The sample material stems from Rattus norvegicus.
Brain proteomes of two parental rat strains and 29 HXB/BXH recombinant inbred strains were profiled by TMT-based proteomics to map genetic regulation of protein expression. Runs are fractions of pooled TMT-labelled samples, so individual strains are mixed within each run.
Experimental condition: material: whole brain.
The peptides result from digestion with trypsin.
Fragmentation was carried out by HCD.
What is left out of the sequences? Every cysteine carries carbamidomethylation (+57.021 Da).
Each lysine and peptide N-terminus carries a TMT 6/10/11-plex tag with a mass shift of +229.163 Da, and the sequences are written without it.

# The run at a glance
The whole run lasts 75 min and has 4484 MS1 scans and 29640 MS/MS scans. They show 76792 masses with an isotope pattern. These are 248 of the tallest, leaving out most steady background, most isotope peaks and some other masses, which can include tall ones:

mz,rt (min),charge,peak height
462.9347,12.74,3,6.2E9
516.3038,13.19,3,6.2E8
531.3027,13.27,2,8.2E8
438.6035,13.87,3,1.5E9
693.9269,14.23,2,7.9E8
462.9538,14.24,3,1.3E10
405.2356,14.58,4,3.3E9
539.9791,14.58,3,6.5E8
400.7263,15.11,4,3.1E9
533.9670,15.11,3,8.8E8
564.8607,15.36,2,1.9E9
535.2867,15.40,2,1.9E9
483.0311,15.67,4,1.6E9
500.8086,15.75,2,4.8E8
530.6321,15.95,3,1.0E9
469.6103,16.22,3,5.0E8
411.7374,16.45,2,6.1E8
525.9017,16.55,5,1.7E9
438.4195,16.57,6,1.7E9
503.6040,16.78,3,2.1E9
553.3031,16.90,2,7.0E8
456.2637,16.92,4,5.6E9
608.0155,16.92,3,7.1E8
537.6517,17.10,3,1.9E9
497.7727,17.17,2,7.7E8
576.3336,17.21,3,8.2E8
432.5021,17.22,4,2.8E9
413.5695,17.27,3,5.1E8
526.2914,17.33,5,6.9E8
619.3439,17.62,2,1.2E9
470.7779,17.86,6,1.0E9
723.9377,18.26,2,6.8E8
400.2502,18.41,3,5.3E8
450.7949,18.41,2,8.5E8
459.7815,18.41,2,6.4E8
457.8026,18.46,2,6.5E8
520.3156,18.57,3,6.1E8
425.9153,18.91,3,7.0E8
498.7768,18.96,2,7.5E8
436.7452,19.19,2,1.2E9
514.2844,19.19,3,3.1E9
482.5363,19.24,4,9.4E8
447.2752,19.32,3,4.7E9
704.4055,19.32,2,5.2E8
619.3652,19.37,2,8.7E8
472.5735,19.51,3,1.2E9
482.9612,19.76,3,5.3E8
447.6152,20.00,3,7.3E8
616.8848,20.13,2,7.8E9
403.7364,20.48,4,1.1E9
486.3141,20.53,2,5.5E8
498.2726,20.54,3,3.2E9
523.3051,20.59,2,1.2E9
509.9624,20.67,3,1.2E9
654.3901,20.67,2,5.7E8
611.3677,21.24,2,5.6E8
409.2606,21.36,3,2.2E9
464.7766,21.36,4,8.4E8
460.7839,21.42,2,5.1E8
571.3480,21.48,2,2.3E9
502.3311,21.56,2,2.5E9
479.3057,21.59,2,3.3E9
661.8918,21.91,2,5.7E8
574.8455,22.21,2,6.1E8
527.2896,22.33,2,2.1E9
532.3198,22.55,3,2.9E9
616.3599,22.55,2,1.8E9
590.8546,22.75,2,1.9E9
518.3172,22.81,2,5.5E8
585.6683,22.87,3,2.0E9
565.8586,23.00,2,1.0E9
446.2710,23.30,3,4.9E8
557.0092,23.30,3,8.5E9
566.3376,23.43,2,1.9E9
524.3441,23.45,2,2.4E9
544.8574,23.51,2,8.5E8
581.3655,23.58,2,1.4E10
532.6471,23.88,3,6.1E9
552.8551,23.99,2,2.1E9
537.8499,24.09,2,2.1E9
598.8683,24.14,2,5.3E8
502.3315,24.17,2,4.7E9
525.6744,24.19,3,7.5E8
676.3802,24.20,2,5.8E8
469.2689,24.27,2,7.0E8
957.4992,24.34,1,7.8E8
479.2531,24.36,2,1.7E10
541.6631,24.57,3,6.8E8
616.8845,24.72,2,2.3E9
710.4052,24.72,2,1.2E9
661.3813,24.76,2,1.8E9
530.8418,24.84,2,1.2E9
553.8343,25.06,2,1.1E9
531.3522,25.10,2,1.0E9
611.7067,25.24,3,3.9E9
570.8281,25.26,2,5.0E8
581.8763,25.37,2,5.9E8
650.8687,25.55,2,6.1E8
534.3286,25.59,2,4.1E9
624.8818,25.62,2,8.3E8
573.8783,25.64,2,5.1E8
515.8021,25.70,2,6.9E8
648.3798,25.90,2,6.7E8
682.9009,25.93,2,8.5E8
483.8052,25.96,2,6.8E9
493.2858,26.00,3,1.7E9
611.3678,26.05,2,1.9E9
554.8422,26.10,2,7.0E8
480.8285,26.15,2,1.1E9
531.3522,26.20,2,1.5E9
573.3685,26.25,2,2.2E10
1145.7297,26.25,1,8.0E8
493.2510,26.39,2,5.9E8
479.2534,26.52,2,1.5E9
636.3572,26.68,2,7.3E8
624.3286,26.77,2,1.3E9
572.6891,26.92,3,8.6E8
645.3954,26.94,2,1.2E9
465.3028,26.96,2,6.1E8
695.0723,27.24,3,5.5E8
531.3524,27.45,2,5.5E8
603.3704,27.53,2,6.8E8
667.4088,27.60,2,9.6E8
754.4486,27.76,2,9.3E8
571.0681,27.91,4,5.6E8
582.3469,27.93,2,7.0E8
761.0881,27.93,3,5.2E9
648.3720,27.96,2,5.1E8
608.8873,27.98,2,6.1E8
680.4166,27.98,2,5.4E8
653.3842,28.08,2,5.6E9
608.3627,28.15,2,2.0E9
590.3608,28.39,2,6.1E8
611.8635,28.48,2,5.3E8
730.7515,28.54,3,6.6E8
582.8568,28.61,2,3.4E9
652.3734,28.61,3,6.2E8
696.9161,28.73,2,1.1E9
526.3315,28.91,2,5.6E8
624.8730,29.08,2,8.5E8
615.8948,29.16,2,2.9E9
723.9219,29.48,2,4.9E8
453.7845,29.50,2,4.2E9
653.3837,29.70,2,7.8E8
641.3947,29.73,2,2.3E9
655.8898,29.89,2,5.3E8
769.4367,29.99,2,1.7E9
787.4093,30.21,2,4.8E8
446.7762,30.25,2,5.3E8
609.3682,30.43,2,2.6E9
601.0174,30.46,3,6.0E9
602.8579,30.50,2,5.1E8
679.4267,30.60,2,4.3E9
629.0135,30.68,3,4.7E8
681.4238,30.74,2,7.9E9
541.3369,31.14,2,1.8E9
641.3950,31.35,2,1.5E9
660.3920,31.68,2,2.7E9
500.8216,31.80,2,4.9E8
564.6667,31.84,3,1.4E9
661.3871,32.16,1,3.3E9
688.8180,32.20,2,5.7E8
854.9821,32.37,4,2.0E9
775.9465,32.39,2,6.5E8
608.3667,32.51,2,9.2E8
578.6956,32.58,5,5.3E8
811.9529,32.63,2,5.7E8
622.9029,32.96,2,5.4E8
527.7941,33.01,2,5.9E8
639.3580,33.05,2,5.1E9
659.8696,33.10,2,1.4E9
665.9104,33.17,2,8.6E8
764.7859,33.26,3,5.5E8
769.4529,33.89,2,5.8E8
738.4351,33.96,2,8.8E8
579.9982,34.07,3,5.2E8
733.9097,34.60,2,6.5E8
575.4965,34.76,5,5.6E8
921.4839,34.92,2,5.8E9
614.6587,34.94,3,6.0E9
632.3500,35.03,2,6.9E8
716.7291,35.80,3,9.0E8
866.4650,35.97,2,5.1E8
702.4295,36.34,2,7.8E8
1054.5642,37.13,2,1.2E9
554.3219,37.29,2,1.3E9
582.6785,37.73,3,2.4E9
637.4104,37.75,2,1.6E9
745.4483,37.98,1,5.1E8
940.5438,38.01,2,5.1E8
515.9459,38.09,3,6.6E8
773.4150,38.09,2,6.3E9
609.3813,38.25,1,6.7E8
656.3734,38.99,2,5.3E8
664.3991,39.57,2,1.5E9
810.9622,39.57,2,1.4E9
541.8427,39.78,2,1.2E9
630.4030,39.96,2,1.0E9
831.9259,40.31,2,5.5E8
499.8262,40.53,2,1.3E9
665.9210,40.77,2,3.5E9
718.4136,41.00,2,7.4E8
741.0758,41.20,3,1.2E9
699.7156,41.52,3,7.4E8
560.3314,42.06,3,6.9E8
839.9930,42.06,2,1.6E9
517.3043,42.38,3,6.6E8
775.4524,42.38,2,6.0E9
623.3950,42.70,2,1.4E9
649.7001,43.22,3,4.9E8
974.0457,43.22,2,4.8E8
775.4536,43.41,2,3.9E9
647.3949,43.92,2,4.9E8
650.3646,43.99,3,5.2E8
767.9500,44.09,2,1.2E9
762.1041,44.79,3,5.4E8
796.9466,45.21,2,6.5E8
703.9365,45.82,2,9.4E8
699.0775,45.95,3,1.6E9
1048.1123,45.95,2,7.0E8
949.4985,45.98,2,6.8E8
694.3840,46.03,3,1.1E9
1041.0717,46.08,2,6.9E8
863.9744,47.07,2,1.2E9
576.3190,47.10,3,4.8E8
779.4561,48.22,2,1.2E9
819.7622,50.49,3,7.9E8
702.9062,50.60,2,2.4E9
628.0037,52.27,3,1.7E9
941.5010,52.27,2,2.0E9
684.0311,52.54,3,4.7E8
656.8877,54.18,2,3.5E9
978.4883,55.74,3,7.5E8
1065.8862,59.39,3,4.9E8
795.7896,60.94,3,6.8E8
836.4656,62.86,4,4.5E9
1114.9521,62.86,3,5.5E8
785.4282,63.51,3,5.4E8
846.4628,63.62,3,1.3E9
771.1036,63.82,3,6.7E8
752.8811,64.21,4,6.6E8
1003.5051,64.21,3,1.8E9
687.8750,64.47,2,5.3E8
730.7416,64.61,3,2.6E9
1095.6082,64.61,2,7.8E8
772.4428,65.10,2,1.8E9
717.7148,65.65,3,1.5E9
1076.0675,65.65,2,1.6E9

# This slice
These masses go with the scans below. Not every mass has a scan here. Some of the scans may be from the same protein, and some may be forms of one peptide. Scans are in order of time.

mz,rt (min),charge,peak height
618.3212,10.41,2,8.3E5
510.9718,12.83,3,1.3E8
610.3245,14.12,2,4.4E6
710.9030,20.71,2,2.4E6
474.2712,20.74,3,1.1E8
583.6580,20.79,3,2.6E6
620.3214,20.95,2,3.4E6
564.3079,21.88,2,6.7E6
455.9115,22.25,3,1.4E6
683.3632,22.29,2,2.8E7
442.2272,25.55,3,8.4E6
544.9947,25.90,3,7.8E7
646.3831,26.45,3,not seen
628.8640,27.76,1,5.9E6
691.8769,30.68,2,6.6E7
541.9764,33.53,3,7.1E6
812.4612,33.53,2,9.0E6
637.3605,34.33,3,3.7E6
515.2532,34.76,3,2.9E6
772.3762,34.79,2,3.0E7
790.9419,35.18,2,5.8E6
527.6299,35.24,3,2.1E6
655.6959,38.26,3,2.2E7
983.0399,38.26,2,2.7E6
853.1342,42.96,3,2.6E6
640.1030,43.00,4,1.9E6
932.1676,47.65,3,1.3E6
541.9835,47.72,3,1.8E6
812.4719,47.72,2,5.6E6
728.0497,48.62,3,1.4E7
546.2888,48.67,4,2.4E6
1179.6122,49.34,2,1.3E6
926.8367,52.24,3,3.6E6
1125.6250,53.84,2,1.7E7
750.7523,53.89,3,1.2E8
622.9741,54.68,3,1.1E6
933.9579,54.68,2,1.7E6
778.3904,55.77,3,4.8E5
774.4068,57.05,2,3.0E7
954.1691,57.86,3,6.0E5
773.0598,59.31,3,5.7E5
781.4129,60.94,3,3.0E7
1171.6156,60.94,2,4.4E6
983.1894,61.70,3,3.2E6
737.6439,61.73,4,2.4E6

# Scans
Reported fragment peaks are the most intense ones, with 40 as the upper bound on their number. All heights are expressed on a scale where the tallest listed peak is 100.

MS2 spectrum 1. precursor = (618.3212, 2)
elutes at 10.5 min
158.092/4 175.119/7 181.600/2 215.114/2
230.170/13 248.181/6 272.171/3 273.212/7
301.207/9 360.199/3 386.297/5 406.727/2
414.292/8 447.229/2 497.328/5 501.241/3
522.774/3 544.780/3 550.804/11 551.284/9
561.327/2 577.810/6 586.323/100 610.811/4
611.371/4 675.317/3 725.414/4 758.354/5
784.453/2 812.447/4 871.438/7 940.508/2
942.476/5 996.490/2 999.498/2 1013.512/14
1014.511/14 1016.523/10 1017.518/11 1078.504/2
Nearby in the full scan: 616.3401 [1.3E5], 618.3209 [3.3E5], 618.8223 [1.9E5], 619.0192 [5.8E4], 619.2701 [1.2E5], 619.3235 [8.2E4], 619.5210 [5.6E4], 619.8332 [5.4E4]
Hits:
1) ALM(ox)NNSQGR	secure
Source protein: Disheveled-associated activator of morphogenesis 1 (Daam1, A0A8I6GM04)
Ion assignments:
  586.32 precursor-64^2+
  230.17 cleaved tag
  301.21 b1
  414.29 b2
  273.21 a1
  871.44 y8-64
  175.12 y1
  758.35 y7-64
  386.30 a2
  497.33 b3-64
  725.41 b5-64
  158.09 y1-17
  611.37 b4-64
  812.45 b6-64
  360.20 y3
  675.32 y6
  561.33 b3
  940.51 b7-64
  215.11 y2-17
  447.23 y4

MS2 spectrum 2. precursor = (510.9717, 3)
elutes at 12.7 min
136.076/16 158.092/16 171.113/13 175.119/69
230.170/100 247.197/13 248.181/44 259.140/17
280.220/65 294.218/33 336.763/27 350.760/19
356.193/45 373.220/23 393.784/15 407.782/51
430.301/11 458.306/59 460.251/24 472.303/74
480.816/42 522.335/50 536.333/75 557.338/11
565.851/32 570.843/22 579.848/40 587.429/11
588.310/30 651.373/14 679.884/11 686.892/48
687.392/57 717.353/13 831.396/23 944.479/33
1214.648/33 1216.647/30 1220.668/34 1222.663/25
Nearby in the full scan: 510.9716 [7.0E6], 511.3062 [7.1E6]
Hits:
1) KLNEQSPTR	secure
Source protein: Vesicle-trafficking protein SEC22b (Sec22b, Q4KM74)
Ion assignments:
  230.17 cleaved tag
  536.33 b5^2+
  472.30 b4^2+
  175.12 y1
  407.78 b3^2+
  356.19 y3-17
  579.85 b6^2+
  294.22 b1^2+
  944.48 y8
  588.31 y5
  460.25 y4
  373.22 y3
  831.40 y7
  570.84 b6-18^2+
  350.76 b2^2+
  259.14 y2-17
  158.09 y1-17
  717.35 y6
  587.43 b1

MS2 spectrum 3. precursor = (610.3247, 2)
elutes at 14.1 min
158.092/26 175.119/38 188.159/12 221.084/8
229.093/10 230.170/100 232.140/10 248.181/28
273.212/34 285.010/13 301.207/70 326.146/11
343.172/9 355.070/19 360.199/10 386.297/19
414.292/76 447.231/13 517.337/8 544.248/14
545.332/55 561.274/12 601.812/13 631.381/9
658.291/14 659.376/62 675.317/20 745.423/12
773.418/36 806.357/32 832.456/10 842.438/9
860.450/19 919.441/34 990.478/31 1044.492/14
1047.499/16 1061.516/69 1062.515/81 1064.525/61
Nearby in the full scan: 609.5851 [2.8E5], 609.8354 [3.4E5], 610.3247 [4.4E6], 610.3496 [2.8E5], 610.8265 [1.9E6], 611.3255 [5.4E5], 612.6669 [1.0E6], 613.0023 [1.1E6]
Against scan 1, this peptide measures about 15.99 Da lighter. Shared peaks include scan 1's b1, b2, y1, y3, y4 and y6. Moved by the same mass: scan 1's b3 to 545.33.
Hits:
1) ALMNNSQGR	secure
Source protein: Disheveled-associated activator of morphogenesis 1 (Daam1, A0A8I6GM04)
Ion assignments:
  230.17 cleaved tag
  414.29 b2
  301.21 b1
  659.38 b4
  545.33 b3
  175.12 y1
  773.42 b5
  919.44 y8
  273.21 a1
  806.36 y7
  158.09 y1-17
  675.32 y6
  386.30 a2
  860.45 b6
  658.29 y6-17
  544.25 y5-17
  447.23 y4
  601.81 precursor-17^2+
  745.42 a5
  561.27 y5
  832.46 a6
  232.14 y2
  360.20 y3
  229.09 internal NN
  631.38 a4
  343.17 y3-17
  842.44 b6-18
  517.34 a3

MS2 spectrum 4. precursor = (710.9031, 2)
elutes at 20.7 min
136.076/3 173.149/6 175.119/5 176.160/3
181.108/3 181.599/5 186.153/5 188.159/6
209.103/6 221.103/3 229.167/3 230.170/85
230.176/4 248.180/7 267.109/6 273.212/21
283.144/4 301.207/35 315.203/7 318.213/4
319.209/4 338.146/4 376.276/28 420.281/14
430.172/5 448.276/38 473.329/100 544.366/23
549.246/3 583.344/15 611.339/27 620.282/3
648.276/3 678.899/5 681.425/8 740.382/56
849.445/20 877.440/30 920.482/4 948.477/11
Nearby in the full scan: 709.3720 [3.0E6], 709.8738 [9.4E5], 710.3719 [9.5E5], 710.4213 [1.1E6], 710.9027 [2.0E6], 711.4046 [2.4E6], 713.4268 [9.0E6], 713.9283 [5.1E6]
Hits:
1) AFYEHAPK	secure
Source protein: Complement C3 (C3, P01026)
Ion assignments:
  473.33 y2
  230.17 cleaved tag
  740.38 b4
  448.28 b2
  301.21 b1
  877.44 b5
  376.28 y1
  611.34 b3
  544.37 y3
  273.21 a1
  849.45 a5
  583.34 a3
  420.28 a2
  948.48 b6
  681.43 y4
  267.11 internal EH
  209.10 internal HA
  430.17 internal YEH
  920.48 a6
  338.15 internal EHA
  181.11 internal HA-28
  136.08 Y immonium

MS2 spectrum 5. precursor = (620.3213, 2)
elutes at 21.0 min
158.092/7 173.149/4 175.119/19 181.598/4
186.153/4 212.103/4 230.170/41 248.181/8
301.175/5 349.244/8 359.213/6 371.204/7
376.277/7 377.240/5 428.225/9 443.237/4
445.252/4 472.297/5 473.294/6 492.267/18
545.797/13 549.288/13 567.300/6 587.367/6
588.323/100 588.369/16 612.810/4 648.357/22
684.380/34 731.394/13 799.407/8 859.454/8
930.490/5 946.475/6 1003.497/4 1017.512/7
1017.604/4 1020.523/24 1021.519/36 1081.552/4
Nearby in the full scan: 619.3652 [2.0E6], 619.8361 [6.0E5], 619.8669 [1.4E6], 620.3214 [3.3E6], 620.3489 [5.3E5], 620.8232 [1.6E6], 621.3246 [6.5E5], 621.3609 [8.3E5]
Hits:
1) FDGVM(ox)QAAR	secure
Source protein: Hydroxymethylglutaryl-CoA lyase, mitochondrial (Hmgcl, P97519)
Ion assignments:
  588.32 precursor-64^2+
  230.17 cleaved tag
  684.38 y7-64
  648.36 b4
  175.12 y1
  492.27 b2
  549.29 b3
  731.39 b5-64
  428.23 y4-17
  349.24 a1
  799.41 y8-64
  859.45 b6-64
  158.09 y1-17
  377.24 b1
  930.49 b7-64
  445.25 y4

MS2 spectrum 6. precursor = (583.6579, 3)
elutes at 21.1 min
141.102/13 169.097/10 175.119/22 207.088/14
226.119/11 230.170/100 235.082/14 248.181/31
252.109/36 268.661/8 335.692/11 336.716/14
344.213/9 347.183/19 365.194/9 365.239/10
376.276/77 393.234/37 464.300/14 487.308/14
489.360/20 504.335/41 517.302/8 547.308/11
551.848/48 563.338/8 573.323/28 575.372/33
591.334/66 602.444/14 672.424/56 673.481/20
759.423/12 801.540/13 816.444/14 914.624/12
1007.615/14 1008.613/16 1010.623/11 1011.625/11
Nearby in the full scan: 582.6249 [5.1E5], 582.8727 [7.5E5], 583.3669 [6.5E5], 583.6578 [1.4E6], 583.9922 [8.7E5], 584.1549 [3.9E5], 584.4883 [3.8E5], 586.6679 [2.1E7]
Hits:
1) YPTPAGSSSPAQK	secure
Source protein: Poly (ADP-ribose) polymerase family, member 9 (Parp9, A0A8I6AD67)
Ion assignments:
  230.17 cleaved tag
  376.28 y1
  591.33 b3
  672.42 y4
  504.34 y2
  393.23 b1
  575.37 y3
  573.32 b3-18
  487.31 y2-17
  336.72 y4^2+
  816.44 b6
  141.10 internal PA-28
  759.42 b5
  226.12 internal PAG
  365.24 a1
  169.10 internal PA
  563.34 a3

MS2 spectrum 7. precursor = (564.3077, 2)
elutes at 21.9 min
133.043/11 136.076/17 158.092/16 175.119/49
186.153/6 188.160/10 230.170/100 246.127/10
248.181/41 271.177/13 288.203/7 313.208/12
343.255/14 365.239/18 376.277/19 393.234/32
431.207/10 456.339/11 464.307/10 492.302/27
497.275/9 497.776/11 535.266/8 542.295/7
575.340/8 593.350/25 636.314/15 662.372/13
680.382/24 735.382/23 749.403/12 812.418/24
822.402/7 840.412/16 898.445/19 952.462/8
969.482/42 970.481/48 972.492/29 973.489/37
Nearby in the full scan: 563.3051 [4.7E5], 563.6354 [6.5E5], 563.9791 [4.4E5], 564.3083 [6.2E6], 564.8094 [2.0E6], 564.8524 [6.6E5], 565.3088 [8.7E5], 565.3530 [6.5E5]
Hits:
1) YVTSCLR	secure
Source protein: Bromodomain containing 4 (Brd4, D3ZGX8)
Ion assignments:
  230.17 cleaved tag
  175.12 y1
  393.23 b1
  492.30 b2
  593.35 b3
  812.42 a5
  680.38 b4
  735.38 y6
  365.24 a1
  136.08 Y immonium
  158.09 y1-17
  840.41 b5
  636.31 y5
  662.37 b4-18
  271.18 y2-17
  133.04 C(cam) immonium
  464.31 a2
  431.21 y3-17
  575.34 b3-18
  535.27 y4
  822.40 b5-18
  288.20 y2

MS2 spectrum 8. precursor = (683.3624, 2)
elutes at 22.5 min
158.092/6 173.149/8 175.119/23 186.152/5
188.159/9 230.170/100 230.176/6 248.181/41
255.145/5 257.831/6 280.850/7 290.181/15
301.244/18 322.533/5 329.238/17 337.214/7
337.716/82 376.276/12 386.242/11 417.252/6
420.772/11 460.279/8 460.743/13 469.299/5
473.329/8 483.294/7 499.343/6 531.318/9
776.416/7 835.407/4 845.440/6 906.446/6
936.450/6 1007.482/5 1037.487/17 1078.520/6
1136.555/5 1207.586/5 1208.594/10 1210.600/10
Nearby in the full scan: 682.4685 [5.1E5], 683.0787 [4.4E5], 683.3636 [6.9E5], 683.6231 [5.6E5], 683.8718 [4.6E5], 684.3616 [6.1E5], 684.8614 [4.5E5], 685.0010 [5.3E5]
Hits:
1) VMATSGCAAIR	secure
Source protein: CLIP-associating protein 2 (Clasp2, Q99JD4)
Ion assignments:
  230.17 cleaved tag
  175.12 y1
  301.24 a1
  329.24 b1
  1037.49 y10
  531.32 b3
  460.28 b2
  776.42 b6
  906.45 y9
  936.45 b7
  1078.52 b9
  158.09 y1-17
  1007.48 b8
  835.41 y8

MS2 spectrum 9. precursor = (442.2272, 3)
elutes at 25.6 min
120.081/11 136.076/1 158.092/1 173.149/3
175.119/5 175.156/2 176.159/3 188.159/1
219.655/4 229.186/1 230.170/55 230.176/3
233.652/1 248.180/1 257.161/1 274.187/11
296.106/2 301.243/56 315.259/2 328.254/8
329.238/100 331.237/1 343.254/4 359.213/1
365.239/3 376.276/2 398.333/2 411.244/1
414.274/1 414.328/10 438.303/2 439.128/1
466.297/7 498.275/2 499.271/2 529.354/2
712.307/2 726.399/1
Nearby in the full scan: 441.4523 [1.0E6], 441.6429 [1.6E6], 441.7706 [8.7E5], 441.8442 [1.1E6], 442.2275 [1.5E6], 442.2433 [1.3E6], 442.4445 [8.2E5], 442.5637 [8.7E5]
Hits:
1) VHFCYDVR	secure
Source protein: Osmosensitive cation channel TMEM63C (Tmem63c, D3ZNF5)
Ion assignments:
  329.24 b1
  301.24 a1
  230.17 cleaved tag
  120.08 F immonium
  274.19 y2
  466.30 b2
  175.12 y1
  438.30 a2
  712.31 y5
  439.13 internal CYD
  158.09 y1-17
  136.08 Y immonium
  233.65 b2^2+
  257.16 y2-17

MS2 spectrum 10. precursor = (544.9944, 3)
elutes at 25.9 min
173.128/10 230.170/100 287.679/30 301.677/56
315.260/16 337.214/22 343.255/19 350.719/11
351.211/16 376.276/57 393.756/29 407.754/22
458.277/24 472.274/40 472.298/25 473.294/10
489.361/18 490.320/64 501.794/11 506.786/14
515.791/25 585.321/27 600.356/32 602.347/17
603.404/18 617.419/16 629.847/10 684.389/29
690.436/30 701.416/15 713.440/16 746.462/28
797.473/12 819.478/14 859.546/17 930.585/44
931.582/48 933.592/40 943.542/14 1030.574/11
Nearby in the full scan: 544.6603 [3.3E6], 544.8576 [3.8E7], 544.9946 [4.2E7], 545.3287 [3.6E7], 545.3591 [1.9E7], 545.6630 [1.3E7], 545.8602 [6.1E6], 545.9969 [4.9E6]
Hits:
1) RSEVLESLNK	secure
Source protein: Alpha-1-macroglobulin (A1m, Q63041)
Ion assignments:
  230.17 cleaved tag
  490.32 y2
  376.28 y1
  301.68 b3^2+
  472.27 b6^2+
  690.44 y4
  684.39 b4-17
  585.32 b3-17
  515.79 b7^2+
  407.75 b5^2+
  603.40 y3
  602.35 b3
  351.21 b4^2+
  701.42 b4
  506.79 b7-18^2+
  943.54 b6
  819.48 y5
  797.47 b5-17
  1030.57 b7
  473.29 y2-17

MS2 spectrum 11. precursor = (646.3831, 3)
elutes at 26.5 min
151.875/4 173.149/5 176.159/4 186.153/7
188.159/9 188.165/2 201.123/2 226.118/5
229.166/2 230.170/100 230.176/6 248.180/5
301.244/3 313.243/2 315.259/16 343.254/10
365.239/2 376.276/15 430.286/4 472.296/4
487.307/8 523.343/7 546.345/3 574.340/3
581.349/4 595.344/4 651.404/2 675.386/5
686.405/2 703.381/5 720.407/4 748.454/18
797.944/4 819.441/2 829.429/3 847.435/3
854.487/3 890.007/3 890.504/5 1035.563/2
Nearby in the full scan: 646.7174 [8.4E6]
Hits:
1) ISGSEKEPQFK	secure
Source protein: Similar to CG14980-PB, isoform CRA_a (RGD1306410, A6K1I5)
Ion assignments:
  230.17 cleaved tag
  748.45 y4
  315.26 a1
  376.28 y1
  343.25 b1
  487.31 b3
  523.34 y2
  703.38 b5
  675.39 a5
  430.29 b2
  797.94 y10^2+
  595.34 b7^2+
  574.34 b4
  546.35 a4
  651.40 y3

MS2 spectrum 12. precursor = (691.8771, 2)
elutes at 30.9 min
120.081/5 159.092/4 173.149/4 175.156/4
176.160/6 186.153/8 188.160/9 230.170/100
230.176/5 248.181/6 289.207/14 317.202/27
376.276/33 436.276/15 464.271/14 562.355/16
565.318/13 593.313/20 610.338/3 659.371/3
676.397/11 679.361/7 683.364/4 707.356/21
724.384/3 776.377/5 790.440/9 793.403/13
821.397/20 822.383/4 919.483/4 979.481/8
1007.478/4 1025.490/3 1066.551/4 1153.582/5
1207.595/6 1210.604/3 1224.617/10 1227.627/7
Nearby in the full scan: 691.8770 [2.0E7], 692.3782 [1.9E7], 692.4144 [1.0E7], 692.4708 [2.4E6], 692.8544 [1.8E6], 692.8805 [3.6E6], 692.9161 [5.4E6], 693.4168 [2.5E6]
Hits:
1) SFENNWK	secure
Source protein: ATP-dependent 6-phosphofructokinase, liver type (Pfkl, P30835)
Ion assignments:
  230.17 cleaved tag
  376.28 y1
  317.20 b1
  707.36 b4
  593.31 b3
  821.40 b5
  562.36 y2
  436.28 a2
  289.21 a1
  464.27 b2
  793.40 a5
  565.32 a3
  676.40 y3
  790.44 y4
  979.48 a6
  679.36 a4
  120.08 F immonium
  1066.55 y6
  159.09 W immonium
  1007.48 b6
  683.36 precursor-17^2+
  919.48 y5
  659.37 y3-17

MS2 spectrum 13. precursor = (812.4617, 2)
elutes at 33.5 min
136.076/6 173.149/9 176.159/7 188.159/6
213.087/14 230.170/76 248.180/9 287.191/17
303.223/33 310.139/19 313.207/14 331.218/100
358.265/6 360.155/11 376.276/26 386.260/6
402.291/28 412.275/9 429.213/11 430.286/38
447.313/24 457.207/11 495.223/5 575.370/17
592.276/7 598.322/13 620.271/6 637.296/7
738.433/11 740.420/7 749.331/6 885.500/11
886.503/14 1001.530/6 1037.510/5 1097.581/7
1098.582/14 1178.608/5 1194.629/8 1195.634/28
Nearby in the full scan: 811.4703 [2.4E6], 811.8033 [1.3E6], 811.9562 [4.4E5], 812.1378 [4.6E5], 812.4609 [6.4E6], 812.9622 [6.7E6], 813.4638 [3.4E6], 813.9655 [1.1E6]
Hits:
1) TVPPDFYQAK	secure
Source protein: Metabotropic glutamate receptor 3 (Grm3, P31422)
Ion assignments:
  331.22 b1
  230.17 cleaved tag
  430.29 b2
  303.22 a1
  402.29 a2
  376.28 y1
  447.31 y2
  310.14 internal PPD
  575.37 y3
  213.09 internal PD
  885.50 y5
  360.16 internal PDF
  738.43 y4
  457.21 internal PPDF
  412.28 b2-18
  1194.63 y8
  1097.58 y7
  136.08 Y immonium
  620.27 internal PPDFY
  358.27 y1-18

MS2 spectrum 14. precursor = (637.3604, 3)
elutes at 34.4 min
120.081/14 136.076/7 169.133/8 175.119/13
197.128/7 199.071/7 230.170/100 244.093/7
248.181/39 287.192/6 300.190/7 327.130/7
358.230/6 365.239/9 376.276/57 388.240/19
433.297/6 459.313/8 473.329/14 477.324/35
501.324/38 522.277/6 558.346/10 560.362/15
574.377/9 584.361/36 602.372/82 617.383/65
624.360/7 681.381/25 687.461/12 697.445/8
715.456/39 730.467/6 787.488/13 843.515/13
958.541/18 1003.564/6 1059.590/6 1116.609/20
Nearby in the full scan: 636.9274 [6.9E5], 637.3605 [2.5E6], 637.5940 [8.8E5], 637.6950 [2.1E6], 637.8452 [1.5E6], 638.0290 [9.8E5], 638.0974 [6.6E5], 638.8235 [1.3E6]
Hits:
1) GTITIQDTGIGM(ox)TK	secure
Source protein: Heat shock protein 75 kDa, mitochondrial (Trap1, Q5XHZ0)
Ion assignments:
  230.17 cleaved tag
  602.37 b4
  617.38 y4-64
  376.28 y1
  715.46 b5
  501.32 b3
  584.36 b4-18
  477.32 y2
  681.38 y4
  1116.61 b9
  388.24 b2
  958.54 b7
  560.36 y3-64
  473.33 a3
  787.49 y6-64
  843.52 b6
  687.46 a5
  574.38 a4
  697.45 b5-18
  459.31 y2-18
  244.09 internal QD
  624.36 y3
  1059.59 b8
  1003.56 y8-64
  730.47 y5-64
  287.19 b1

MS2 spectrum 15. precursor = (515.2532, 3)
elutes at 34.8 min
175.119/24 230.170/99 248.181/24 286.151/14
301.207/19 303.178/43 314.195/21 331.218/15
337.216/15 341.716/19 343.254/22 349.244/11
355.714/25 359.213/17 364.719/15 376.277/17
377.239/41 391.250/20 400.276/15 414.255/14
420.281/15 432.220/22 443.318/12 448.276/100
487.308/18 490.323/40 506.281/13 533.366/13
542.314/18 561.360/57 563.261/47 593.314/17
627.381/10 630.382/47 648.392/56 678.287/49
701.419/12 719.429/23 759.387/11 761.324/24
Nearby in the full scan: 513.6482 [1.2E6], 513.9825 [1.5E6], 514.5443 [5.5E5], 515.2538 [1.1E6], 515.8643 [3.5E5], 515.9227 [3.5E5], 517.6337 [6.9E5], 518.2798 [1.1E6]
Hits:
1) FALSAM(ox)DMEQR	secure
Source protein: Glutaminase kidney isoform, mitochondrial (Gls, P13264)
Ion assignments:
  448.28 b2
  230.17 cleaved tag
  561.36 b3
  648.39 b4
  678.29 y5
  563.26 y4
  630.38 b4-18
  303.18 y2
  377.24 b1
  175.12 y1
  761.32 y6-64
  719.43 b5
  432.22 y3
  420.28 a2
  286.15 y2-17
  533.37 a3
  701.42 b5-18
  349.24 a1

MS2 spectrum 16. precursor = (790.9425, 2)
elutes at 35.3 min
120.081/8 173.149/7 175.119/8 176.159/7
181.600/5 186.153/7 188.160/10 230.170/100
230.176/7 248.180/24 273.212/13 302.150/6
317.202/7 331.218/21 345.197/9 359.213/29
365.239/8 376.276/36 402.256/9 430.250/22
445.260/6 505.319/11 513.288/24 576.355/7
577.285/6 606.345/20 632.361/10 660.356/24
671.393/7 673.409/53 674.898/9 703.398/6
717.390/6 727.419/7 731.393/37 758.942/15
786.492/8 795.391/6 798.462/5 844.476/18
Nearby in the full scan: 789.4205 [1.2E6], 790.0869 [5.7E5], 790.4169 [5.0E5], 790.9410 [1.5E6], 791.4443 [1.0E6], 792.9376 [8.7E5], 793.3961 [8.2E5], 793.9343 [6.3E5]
Hits:
1) EAM(ox)FALPAEK	secure
Source protein: Disheveled-associated activator of morphogenesis 1 (Daam1, A0A8I6GM04)
Ion assignments:
  230.17 cleaved tag
  673.41 y4
  731.39 b5-64
  376.28 y1
  359.21 b1
  660.36 b4-64
  513.29 b3-64
  430.25 b2
  331.22 a1
  844.48 b6-64
  758.94 precursor-64^2+
  505.32 y2
  402.26 a2
  120.08 F immonium
  786.49 y5
  576.36 y3
  795.39 b5
  577.29 b3

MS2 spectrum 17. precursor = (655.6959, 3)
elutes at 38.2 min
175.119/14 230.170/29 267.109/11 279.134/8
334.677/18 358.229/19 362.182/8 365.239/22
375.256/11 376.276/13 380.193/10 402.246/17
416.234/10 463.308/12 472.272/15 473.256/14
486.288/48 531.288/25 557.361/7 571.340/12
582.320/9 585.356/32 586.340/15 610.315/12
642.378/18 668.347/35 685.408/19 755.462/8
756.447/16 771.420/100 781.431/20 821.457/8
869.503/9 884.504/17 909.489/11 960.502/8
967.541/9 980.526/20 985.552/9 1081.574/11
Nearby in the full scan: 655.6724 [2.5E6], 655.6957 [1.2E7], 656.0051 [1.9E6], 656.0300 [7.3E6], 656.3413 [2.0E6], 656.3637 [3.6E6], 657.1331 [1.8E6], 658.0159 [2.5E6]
Hits:
1) QQVADLTAQLHELNR	secure
Source protein: Disheveled-associated activator of morphogenesis 1 (Daam1, A0A8I6GM04)
Ion assignments:
  771.42 b5
  486.29 b2
  668.35 y5
  585.36 b3
  230.17 cleaved tag
  531.29 y4
  980.53 y8
  781.43 y6
  358.23 b1
  334.68 y5^2+
  402.25 y3
  884.50 b6
  175.12 y1
  909.49 y7
  267.11 internal HE
  1081.57 y9
  380.19 internal LHE
  985.55 b7
  967.54 b7-18
  362.18 internal LHE-18
  557.36 a3

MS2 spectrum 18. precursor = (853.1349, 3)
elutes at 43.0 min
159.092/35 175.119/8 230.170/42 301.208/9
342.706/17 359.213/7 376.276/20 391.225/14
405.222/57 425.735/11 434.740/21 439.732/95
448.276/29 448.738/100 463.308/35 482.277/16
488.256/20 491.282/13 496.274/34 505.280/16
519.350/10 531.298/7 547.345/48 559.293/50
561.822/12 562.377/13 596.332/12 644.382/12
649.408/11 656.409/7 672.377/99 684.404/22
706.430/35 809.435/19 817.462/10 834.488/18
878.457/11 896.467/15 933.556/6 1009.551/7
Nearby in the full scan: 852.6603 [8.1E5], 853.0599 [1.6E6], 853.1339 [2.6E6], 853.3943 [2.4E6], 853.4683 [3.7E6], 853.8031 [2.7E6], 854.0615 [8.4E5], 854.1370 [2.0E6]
Hits:
1) EEALHSIISNTEAVQGSVSK	secure
Source protein: Heat shock protein 75 kDa, mitochondrial (Trap1, Q5XHZ0)
Ion assignments:
  448.74 b6^2+
  672.38 b4
  439.73 b6-18^2+
  405.22 b5^2+
  559.29 b3
  230.17 cleaved tag
  463.31 y2
  706.43 y5
  496.27 b7-18^2+
  376.28 y1
  488.26 b2
  809.44 b5
  834.49 y6
  505.28 b7^2+
  896.47 b6
  562.38 y3
  561.82 b8^2+
  644.38 a4
  596.33 b9-18^2+
  878.46 b6-18
  649.41 y4
  817.46 y6-17
  531.30 a3
  1009.55 b7
  359.21 b1
  933.56 y7

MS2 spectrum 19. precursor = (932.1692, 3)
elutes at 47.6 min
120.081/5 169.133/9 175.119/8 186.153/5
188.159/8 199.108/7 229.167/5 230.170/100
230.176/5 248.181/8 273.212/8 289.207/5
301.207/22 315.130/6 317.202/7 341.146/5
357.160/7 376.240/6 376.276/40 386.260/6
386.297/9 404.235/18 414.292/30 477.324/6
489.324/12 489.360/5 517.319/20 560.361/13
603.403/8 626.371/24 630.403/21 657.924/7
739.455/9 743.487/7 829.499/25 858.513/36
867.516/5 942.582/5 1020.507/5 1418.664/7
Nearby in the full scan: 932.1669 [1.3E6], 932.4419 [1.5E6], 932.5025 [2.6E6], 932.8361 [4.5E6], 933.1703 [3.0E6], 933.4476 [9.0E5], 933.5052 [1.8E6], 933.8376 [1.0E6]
Hits:
1) AIPDLQEGAGPAM(ox)CPVLPENLK	probable
Source protein: NAC alpha domain containing (Nacad, A0ABK0L8A8)
Ion assignments:
  230.17 cleaved tag
  376.28 y1
  414.29 b2
  829.50 y5
  626.37 b4
  301.21 b1
  739.46 b5
  386.30 a2
  603.40 y3
  273.21 a1
  357.16 internal CPV
  315.13 internal QEG
  867.52 b6
  489.36 y2
  341.15 internal PEN
  942.58 y6

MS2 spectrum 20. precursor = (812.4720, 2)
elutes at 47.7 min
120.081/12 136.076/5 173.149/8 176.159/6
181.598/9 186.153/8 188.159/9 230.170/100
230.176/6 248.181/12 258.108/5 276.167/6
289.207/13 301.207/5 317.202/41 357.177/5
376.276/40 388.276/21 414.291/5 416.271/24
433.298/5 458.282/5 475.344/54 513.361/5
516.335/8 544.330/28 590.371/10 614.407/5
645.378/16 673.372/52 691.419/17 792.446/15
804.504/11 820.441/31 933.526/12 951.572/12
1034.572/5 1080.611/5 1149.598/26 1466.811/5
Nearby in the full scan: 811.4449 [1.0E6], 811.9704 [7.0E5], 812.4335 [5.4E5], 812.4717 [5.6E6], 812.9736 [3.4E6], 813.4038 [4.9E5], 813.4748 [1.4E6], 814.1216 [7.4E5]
Hits:
1) SVQEFLTDVK	secure
Source protein: Tyrosine-protein kinase BAZ1B (Baz1b, A6J0E2)
Ion assignments:
  230.17 cleaved tag
  475.34 y2
  673.37 b4
  317.20 b1
  376.28 y1
  820.44 b5
  544.33 b3
  1149.60 b8
  416.27 b2
  388.28 a2
  691.42 y4
  645.38 a4
  792.45 a5
  289.21 a1
  120.08 F immonium
  933.53 b6
  951.57 y6
  804.50 y5
  590.37 y3
  516.34 a3
  1034.57 b7
  1080.61 y7
  258.11 internal QE
  357.18 internal VQE

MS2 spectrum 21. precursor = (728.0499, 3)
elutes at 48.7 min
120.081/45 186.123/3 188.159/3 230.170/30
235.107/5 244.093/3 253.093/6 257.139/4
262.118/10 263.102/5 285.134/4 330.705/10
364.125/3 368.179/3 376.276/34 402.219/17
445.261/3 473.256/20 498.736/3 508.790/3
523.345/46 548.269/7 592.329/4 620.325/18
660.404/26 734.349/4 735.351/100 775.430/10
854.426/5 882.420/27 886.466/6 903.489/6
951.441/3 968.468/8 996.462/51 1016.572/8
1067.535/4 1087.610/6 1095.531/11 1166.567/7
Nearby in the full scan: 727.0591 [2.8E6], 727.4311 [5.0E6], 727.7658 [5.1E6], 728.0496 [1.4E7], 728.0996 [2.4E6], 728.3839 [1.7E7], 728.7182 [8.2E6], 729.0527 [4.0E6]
Hits:
1) GDAFDFNVALQDHFK	secure
Source protein: Adaptin ear-binding coat-associated protein 2 (Necap2, Q6P756)
Ion assignments:
  735.35 b5
  996.46 b7
  523.35 y2
  120.08 F immonium
  376.28 y1
  230.17 cleaved tag
  882.42 b6
  660.40 y3
  473.26 b3
  620.33 b4
  402.22 b2
  1095.53 b8
  262.12 internal FN
  775.43 y4
  330.71 y3^2+
  1016.57 y6
  968.47 a7
  1166.57 b9
  1087.61 y7
  903.49 y5
  886.47 y5-17
  253.09 internal DH
  854.43 a6
  263.10 internal FD
  235.11 internal FD-28
  592.33 a4
  257.14 internal HF-28
  285.13 internal HF
  1067.54 a8
  244.09 internal QD
  445.26 a3
  508.79 y6^2+

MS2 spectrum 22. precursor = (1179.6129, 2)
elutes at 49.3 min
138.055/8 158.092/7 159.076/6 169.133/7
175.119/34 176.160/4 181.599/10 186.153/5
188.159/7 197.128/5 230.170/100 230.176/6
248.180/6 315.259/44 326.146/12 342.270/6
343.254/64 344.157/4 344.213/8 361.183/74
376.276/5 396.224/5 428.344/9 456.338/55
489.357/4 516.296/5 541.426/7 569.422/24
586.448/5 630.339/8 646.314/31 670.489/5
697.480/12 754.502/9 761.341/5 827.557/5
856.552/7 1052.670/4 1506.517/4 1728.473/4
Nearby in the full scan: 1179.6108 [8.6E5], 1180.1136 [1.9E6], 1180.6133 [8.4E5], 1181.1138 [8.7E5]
Hits:
1) ILLQGTPVAQM(ox)AEDAVDGER	probable
Source protein: Complement C3 (C3, P01026)
Ion assignments:
  230.17 cleaved tag
  361.18 y3
  343.25 b1
  456.34 b2
  315.26 a1
  175.12 y1
  646.31 y6
  569.42 b3
  697.48 b4
  754.50 b5
  428.34 a2
  158.09 y1-17
  169.13 internal PV-28
  541.43 a3
  159.08 internal GT
  396.22 internal PVAQ
  197.13 internal PV
  761.34 y7
  344.16 y3-17

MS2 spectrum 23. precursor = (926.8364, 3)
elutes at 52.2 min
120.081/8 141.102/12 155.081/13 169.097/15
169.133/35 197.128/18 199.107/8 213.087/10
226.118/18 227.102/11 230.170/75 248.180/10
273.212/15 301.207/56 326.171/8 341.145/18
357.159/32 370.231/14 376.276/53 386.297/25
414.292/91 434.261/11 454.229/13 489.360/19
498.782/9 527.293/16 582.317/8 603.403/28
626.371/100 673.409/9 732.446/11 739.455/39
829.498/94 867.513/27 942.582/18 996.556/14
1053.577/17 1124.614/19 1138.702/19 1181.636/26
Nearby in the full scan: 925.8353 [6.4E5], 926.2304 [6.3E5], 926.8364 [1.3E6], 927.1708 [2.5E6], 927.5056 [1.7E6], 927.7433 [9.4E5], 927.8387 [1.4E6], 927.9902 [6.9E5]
Compared with scan 19, this peptide measures about 16.00 Da lighter. Shared peaks include that scan's b4, b5, b6, y1, y2, y3, y5 and y6.
Hits:
1) AIPDLQEGAGPAMCPVLPENLK	secure
Source protein: NAC alpha domain containing (Nacad, A0ABK0L8A8)
Ion assignments:
  626.37 b4
  829.50 y5
  414.29 b2
  230.17 cleaved tag
  301.21 b1
  376.28 y1
  739.46 b5
  169.13 internal PV-28
  357.16 internal CPV
  603.40 y3
  867.51 b6
  1181.64 b10
  386.30 a2
  1124.61 b9
  489.36 y2
  1138.70 y8
  341.15 internal PEN
  942.58 y6
  226.12 internal AGP
  197.13 internal PV
  1053.58 b8
  273.21 a1
  169.10 internal PA
  996.56 b7
  454.23 internal PDLQ
  155.08 internal GP
  141.10 internal PA-28
  732.45 y4
  227.10 internal PE
  213.09 internal PD
  326.17 internal IPD
  199.11 internal PE-28

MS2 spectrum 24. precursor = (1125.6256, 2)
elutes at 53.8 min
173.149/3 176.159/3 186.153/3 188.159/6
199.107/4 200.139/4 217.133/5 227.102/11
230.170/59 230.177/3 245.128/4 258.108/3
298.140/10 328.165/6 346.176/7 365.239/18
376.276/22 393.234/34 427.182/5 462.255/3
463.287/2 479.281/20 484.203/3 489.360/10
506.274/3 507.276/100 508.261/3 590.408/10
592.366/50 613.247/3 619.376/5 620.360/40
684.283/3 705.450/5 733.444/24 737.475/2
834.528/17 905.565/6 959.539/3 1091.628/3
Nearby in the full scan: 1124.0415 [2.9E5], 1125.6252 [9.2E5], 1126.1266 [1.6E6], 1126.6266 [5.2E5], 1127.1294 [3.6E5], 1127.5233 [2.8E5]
Hits:
1) YNILPEAEGEAPFTLK	secure
Source protein: Alpha-1-macroglobulin (A1m, Q63041)
Ion assignments:
  507.28 b2
  230.17 cleaved tag
  592.37 a3
  620.36 b3
  393.23 b1
  733.44 b4
  376.28 y1
  479.28 a2
  365.24 a1
  834.53 y5
  227.10 internal PE
  298.14 internal PEA
  489.36 y2
  590.41 y3
  346.18 internal PFT
  905.57 y6
  328.17 internal PFT-18
  705.45 a4
  427.18 internal PEAE
  217.13 internal PF-28
  245.13 internal PF
  199.11 internal PE-28
  613.25 internal PEAEGE
  258.11 internal AEG
  484.20 internal PEAEG
  959.54 b6
  1091.63 y8
  737.48 y4

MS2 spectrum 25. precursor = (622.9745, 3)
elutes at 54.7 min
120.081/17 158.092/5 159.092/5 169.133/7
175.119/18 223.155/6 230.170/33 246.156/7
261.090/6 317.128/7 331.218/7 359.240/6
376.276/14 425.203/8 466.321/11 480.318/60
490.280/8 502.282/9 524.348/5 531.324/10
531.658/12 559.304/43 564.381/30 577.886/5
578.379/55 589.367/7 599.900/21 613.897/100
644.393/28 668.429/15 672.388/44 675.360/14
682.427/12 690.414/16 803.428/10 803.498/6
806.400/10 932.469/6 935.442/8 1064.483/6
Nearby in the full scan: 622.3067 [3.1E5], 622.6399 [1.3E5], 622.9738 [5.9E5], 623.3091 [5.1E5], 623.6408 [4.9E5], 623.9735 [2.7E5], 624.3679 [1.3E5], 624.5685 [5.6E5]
Hits:
1) GTGGGLMEEMNAMLAR	secure
Source protein: Vasodilator-stimulated phosphoprotein (Vasp, F7EWC1)
Ion assignments:
  672.39 b6
  559.30 b5
  230.17 cleaved tag
  644.39 a6
  175.12 y1
  675.36 y6
  806.40 y7
  803.43 b7
  502.28 b4
  935.44 y8
  490.28 y4
  317.13 internal MNA
  246.16 y2
  359.24 y3
  1064.48 y9
  932.47 b8
  158.09 y1-17

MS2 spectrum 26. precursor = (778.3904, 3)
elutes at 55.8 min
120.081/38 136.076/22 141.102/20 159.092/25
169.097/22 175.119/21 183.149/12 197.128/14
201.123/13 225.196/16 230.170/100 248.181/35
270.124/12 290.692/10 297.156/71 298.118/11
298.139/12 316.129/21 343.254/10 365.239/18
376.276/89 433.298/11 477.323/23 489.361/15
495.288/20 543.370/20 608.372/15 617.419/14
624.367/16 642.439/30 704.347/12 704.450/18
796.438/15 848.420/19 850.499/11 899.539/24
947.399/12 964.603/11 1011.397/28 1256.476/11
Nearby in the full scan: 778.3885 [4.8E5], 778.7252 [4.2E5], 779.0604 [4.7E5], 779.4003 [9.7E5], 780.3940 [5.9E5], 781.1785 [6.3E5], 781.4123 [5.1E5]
Hits:
1) M(ox)M(ox)QDDEMNIFINLTK	probable
Source protein: Dual specificity calcium/calmodulin-dependent 3',5'-cyclic nucleotide phosphodiesterase 1B (Pde1b, Q01066)
Ion assignments:
  230.17 cleaved tag
  376.28 y1
  120.08 F immonium
  1011.40 b6
  477.32 y2
  704.45 y4
  947.40 b6-64
  1256.48 b8
  964.60 y6
Looks chimeric with: ITVVQEVDTVEICGALK (3+), giving y2 489.36, b3 543.37, y4 617.42, b4 642.44, b6 899.54

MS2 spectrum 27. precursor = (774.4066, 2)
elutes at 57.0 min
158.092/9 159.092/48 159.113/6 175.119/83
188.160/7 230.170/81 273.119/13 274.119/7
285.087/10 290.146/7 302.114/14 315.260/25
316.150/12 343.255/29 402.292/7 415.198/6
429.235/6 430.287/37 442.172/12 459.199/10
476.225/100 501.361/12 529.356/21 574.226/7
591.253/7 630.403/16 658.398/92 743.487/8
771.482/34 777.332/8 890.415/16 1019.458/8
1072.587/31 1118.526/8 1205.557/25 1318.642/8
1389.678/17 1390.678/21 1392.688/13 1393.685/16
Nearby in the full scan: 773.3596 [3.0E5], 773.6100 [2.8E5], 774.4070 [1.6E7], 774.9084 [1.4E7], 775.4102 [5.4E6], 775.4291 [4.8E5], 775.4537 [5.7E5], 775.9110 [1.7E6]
Hits:
1) LSVEIWDWDR	secure
Source protein: Protein kinase C alpha type (Prkca, P05696)
Ion assignments:
  476.23 y3
  658.40 b4
  175.12 y1
  230.17 cleaved tag
  159.09 W immonium
  430.29 b2
  771.48 b5
  1072.59 b7
  343.26 b1
  315.26 a1
  1205.56 y9
  529.36 b3
  890.42 y6
  630.40 a4
  302.11 internal WD
  273.12 y2-17
  316.15 internal SVE
  501.36 a3
  459.20 y3-17
  158.09 y1-17
  1019.46 y7
  743.49 a5
  777.33 y5
  1118.53 y8
  290.15 y2
  591.25 y4
  402.29 a2
  274.12 internal WD-28
  574.23 y4-17
  429.24 internal SVEI
  415.20 internal IWD

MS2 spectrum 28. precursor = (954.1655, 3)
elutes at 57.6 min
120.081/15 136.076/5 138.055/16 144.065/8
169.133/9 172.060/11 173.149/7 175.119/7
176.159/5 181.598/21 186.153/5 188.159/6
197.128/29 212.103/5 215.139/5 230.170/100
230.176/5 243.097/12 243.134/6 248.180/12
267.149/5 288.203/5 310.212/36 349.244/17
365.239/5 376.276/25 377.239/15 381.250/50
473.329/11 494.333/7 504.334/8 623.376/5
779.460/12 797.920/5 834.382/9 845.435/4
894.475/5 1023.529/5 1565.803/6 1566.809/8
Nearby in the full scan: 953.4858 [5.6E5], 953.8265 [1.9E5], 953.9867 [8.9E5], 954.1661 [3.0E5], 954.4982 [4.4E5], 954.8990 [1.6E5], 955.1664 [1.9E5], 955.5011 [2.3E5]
Hits:
1) FPNQEEFKDMIEDAGFQK	probable
Source protein: 2-methoxy-6-polyprenyl-1,4-benzoquinol methylase, mitochondrial (Coq5, Q4G064)
Ion assignments:
  230.17 cleaved tag
  376.28 y1
  349.24 a1
  120.08 F immonium
  377.24 b1
  779.46 y5
  504.33 y2
  1023.53 y7
  845.44 b5

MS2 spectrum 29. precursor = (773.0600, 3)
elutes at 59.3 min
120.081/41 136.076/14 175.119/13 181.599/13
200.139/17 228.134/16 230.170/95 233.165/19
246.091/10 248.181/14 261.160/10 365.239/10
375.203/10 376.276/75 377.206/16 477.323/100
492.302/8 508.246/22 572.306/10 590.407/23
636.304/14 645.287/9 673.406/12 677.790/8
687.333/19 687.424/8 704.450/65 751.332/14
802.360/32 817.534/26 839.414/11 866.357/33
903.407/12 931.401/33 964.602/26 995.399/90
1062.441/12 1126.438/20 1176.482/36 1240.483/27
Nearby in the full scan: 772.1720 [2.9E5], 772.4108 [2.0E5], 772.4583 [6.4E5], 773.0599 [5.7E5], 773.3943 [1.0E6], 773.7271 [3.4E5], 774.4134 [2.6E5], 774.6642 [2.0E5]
Against scan 26, this peptide measures about 15.99 Da lighter. Shared peaks include that scan's y1, y2, y4 and y6. Moved by the same mass: that scan's b6 to 995.40, b8 to 1240.48.
Hits:
1) M(ox)MQDDEMNIFINLTK	probable
2) MM(ox)QDDEMNIFINLTK	outside chance
Source protein: Dual specificity calcium/calmodulin-dependent 3',5'-cyclic nucleotide phosphodiesterase 1B (Pde1b, Q01066)
Ion assignments (best match):
  477.32 y2
  230.17 cleaved tag
  995.40 b6
  376.28 y1
  704.45 y4
  120.08 F immonium
  1176.48 b8-64
  866.36 b5
  931.40 b6-64
  802.36 b5-64
  1240.48 b8
  817.53 y5
  964.60 y6
  590.41 y3
  508.25 b2
  1126.44 b7
  687.33 b4-64
  233.17 internal IF-28
  200.14 internal NI-28
  377.21 b1
  228.13 internal NI
  751.33 b4
  636.30 b3
  1062.44 b7-64
  375.20 internal NIF
  261.16 internal IF
  572.31 b3-64
  246.09 internal MN
  687.42 y4-17

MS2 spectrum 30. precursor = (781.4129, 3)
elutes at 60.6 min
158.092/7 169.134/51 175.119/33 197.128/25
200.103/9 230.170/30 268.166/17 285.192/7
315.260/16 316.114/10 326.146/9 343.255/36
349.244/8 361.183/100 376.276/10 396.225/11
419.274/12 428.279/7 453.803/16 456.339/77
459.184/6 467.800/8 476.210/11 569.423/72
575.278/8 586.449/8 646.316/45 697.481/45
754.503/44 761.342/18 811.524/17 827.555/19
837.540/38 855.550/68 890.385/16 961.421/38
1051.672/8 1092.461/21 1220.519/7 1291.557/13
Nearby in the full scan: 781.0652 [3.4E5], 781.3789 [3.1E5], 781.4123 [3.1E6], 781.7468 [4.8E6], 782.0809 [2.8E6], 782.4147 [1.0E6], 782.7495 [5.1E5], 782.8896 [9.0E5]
Compared with scan 22, this peptide measures about 15.99 Da lighter. Shared peaks include that scan's b2, b3, b4, b5, y1, y3, y6 and y7.
Hits:
1) ILLQGTPVAQMAEDAVDGER	secure
Source protein: Complement C3 (C3, P01026)
Ion assignments:
  361.18 y3
  456.34 b2
  569.42 b3
  855.55 b6
  169.13 internal PV-28
  697.48 b4
  646.32 y6
  754.50 b5
  961.42 y9
  837.54 b6-18
  343.26 b1
  175.12 y1
  230.17 cleaved tag
  197.13 internal PV
  1092.46 y10
  827.56 a6
  761.34 y7
  268.17 internal PVA
  890.39 y8
  315.26 a1
  1291.56 y12
  396.23 internal PVAQ
  476.21 y4
  316.11 internal AED
  200.10 internal AQ
  575.28 y5
  1051.67 b8
  1220.52 y11
  158.09 y1-17
  459.18 y4-17

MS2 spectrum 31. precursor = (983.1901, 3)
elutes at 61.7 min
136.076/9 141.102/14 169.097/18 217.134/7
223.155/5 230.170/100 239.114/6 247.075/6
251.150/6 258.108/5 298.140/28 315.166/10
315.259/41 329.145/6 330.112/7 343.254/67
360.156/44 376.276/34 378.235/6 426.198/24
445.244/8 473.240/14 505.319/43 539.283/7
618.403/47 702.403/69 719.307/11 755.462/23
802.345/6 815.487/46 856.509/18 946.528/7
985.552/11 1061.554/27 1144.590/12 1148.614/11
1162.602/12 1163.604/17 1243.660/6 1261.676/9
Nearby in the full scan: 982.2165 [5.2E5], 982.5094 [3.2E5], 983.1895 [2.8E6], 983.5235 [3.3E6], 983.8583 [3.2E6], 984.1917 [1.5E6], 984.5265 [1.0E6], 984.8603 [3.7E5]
Hits:
1) IPFDLMDTVPAEQLYETHLEK	secure
Source protein: Rho GTPase-activating protein 35 (Arhgap35, P81128)
Ion assignments:
  230.17 cleaved tag
  702.40 b4
  343.25 b1
  618.40 y3
  815.49 b5
  360.16 internal PFD
  505.32 y2
  315.26 a1
  376.28 y1
  298.14 internal PAE
  1061.55 b7
  426.20 internal PAEQ
  755.46 y4
  856.51 y5
  169.10 internal PA
  1163.60 b8 13C
  141.10 internal PA-28
  473.24 internal PFDL
  1162.60 b8
  1144.59 b8-18
  985.55 y6
  1148.61 y7
  719.31 internal PFDLMD
  136.08 Y immonium
  1261.68 b9
  946.53 b6
  539.28 internal PAEQL
  239.11 internal TH
  1243.66 b9-18
  247.08 internal MD
  378.24 y4^2+
  251.15 internal HL
  329.15 internal AEQ
  223.16 internal HL-28
  258.11 internal EQ

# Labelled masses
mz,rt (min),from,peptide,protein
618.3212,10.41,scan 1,ALM(ox)NNSQGR,Daam1
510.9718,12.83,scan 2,KLNEQSPTR,Sec22b
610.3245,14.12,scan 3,ALMNNSQGR,Daam1
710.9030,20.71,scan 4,AFYEHAPK,C3
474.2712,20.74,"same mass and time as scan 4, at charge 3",AFYEHAPK,C3
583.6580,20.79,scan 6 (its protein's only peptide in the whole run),YPTPAGSSSPAQK,Parp9 (rests on one peptide)
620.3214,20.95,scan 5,FDGVM(ox)QAAR,Hmgcl
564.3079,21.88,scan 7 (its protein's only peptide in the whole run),YVTSCLR,Brd4 (rests on one peptide)
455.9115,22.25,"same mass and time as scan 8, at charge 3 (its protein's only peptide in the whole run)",VMATSGCAAIR,Clasp2 (rests on one peptide)
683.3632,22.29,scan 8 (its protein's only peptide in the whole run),VMATSGCAAIR,Clasp2 (rests on one peptide)
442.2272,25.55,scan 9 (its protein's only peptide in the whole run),VHFCYDVR,Tmem63c (rests on one peptide)
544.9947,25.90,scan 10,RSEVLESLNK,A1m
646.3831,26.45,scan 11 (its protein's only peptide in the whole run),ISGSEKEPQFK,"Similar to CG14980-PB, isoform CRA_a (A6K1I5) (rests on one peptide)"
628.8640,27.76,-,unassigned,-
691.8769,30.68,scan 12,SFENNWK,Pfkl
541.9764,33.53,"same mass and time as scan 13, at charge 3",TVPPDFYQAK,Grm3
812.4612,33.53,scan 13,TVPPDFYQAK,Grm3
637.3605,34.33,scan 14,GTITIQDTGIGM(ox)TK,Trap1
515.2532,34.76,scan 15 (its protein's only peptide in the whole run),FALSAM(ox)DMEQR,Gls (rests on one peptide)
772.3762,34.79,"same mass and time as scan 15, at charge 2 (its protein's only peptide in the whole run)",FALSAM(ox)DMEQR,Gls (rests on one peptide)
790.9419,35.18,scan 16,EAM(ox)FALPAEK,Daam1
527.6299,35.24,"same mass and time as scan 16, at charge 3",EAM(ox)FALPAEK,Daam1
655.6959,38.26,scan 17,QQVADLTAQLHELNR,Daam1
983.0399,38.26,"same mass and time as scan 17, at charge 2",QQVADLTAQLHELNR,Daam1
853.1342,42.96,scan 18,EEALHSIISNTEAVQGSVSK,Trap1
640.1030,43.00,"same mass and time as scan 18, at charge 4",EEALHSIISNTEAVQGSVSK,Trap1
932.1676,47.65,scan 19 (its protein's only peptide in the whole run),AIPDLQEGAGPAM(ox)CPVLPENLK,Nacad (rests on one peptide)
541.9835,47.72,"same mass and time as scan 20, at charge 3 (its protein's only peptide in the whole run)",SVQEFLTDVK,Baz1b (rests on one peptide)
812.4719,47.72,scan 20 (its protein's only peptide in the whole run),SVQEFLTDVK,Baz1b (rests on one peptide)
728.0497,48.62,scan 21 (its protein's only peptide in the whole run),GDAFDFNVALQDHFK,Necap2 (rests on one peptide)
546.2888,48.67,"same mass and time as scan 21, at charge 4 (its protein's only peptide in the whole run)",GDAFDFNVALQDHFK,Necap2 (rests on one peptide)
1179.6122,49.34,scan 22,ILLQGTPVAQM(ox)AEDAVDGER,C3
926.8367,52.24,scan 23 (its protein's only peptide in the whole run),AIPDLQEGAGPAMCPVLPENLK,Nacad (rests on one peptide)
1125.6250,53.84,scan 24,YNILPEAEGEAPFTLK,A1m
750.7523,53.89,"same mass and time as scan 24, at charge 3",YNILPEAEGEAPFTLK,A1m
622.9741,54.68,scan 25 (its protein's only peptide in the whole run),GTGGGLMEEMNAMLAR,Vasp (rests on one peptide)
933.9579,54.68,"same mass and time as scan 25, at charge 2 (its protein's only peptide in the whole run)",GTGGGLMEEMNAMLAR,Vasp (rests on one peptide)
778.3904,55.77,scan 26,M(ox)M(ox)QDDEMNIFINLTK,Pde1b
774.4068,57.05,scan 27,LSVEIWDWDR,Prkca
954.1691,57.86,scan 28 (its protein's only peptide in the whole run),FPNQEEFKDMIEDAGFQK,Coq5 (rests on one peptide)
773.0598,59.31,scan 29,M(ox)MQDDEMNIFINLTK (site uncertain),Pde1b
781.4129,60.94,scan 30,ILLQGTPVAQMAEDAVDGER,C3
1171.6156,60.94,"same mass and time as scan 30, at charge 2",ILLQGTPVAQMAEDAVDGER,C3
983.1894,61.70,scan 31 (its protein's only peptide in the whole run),IPFDLMDTVPAEQLYETHLEK,Arhgap35 (rests on one peptide)
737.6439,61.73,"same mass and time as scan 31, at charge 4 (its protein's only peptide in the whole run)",IPFDLMDTVPAEQLYETHLEK,Arhgap35 (rests on one peptide)

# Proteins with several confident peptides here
- Scans 1, 3, 16 and 17: 3 peptides of Disheveled-associated activator of morphogenesis 1 (Daam1, A0A8I6GM04). These scans cover residues 72-81, 187-195 and 506-520 of its 1078 residues.
- Scans 4, 22 and 30: 2 peptides of Complement C3 (C3, P01026). These scans cover residues 208-215 and 980-999 of its 1663 residues.
- Scans 10 and 24: 2 peptides of Alpha-1-macroglobulin (A1m, Q63041). These scans cover residues 1177-1186 and 1353-1368 of its 1500 residues.
- Scans 14 and 18: 2 peptides of Heat shock protein 75 kDa, mitochondrial (Trap1, Q5XHZ0). These scans cover residues 70-89 and 154-167 of its 706 residues.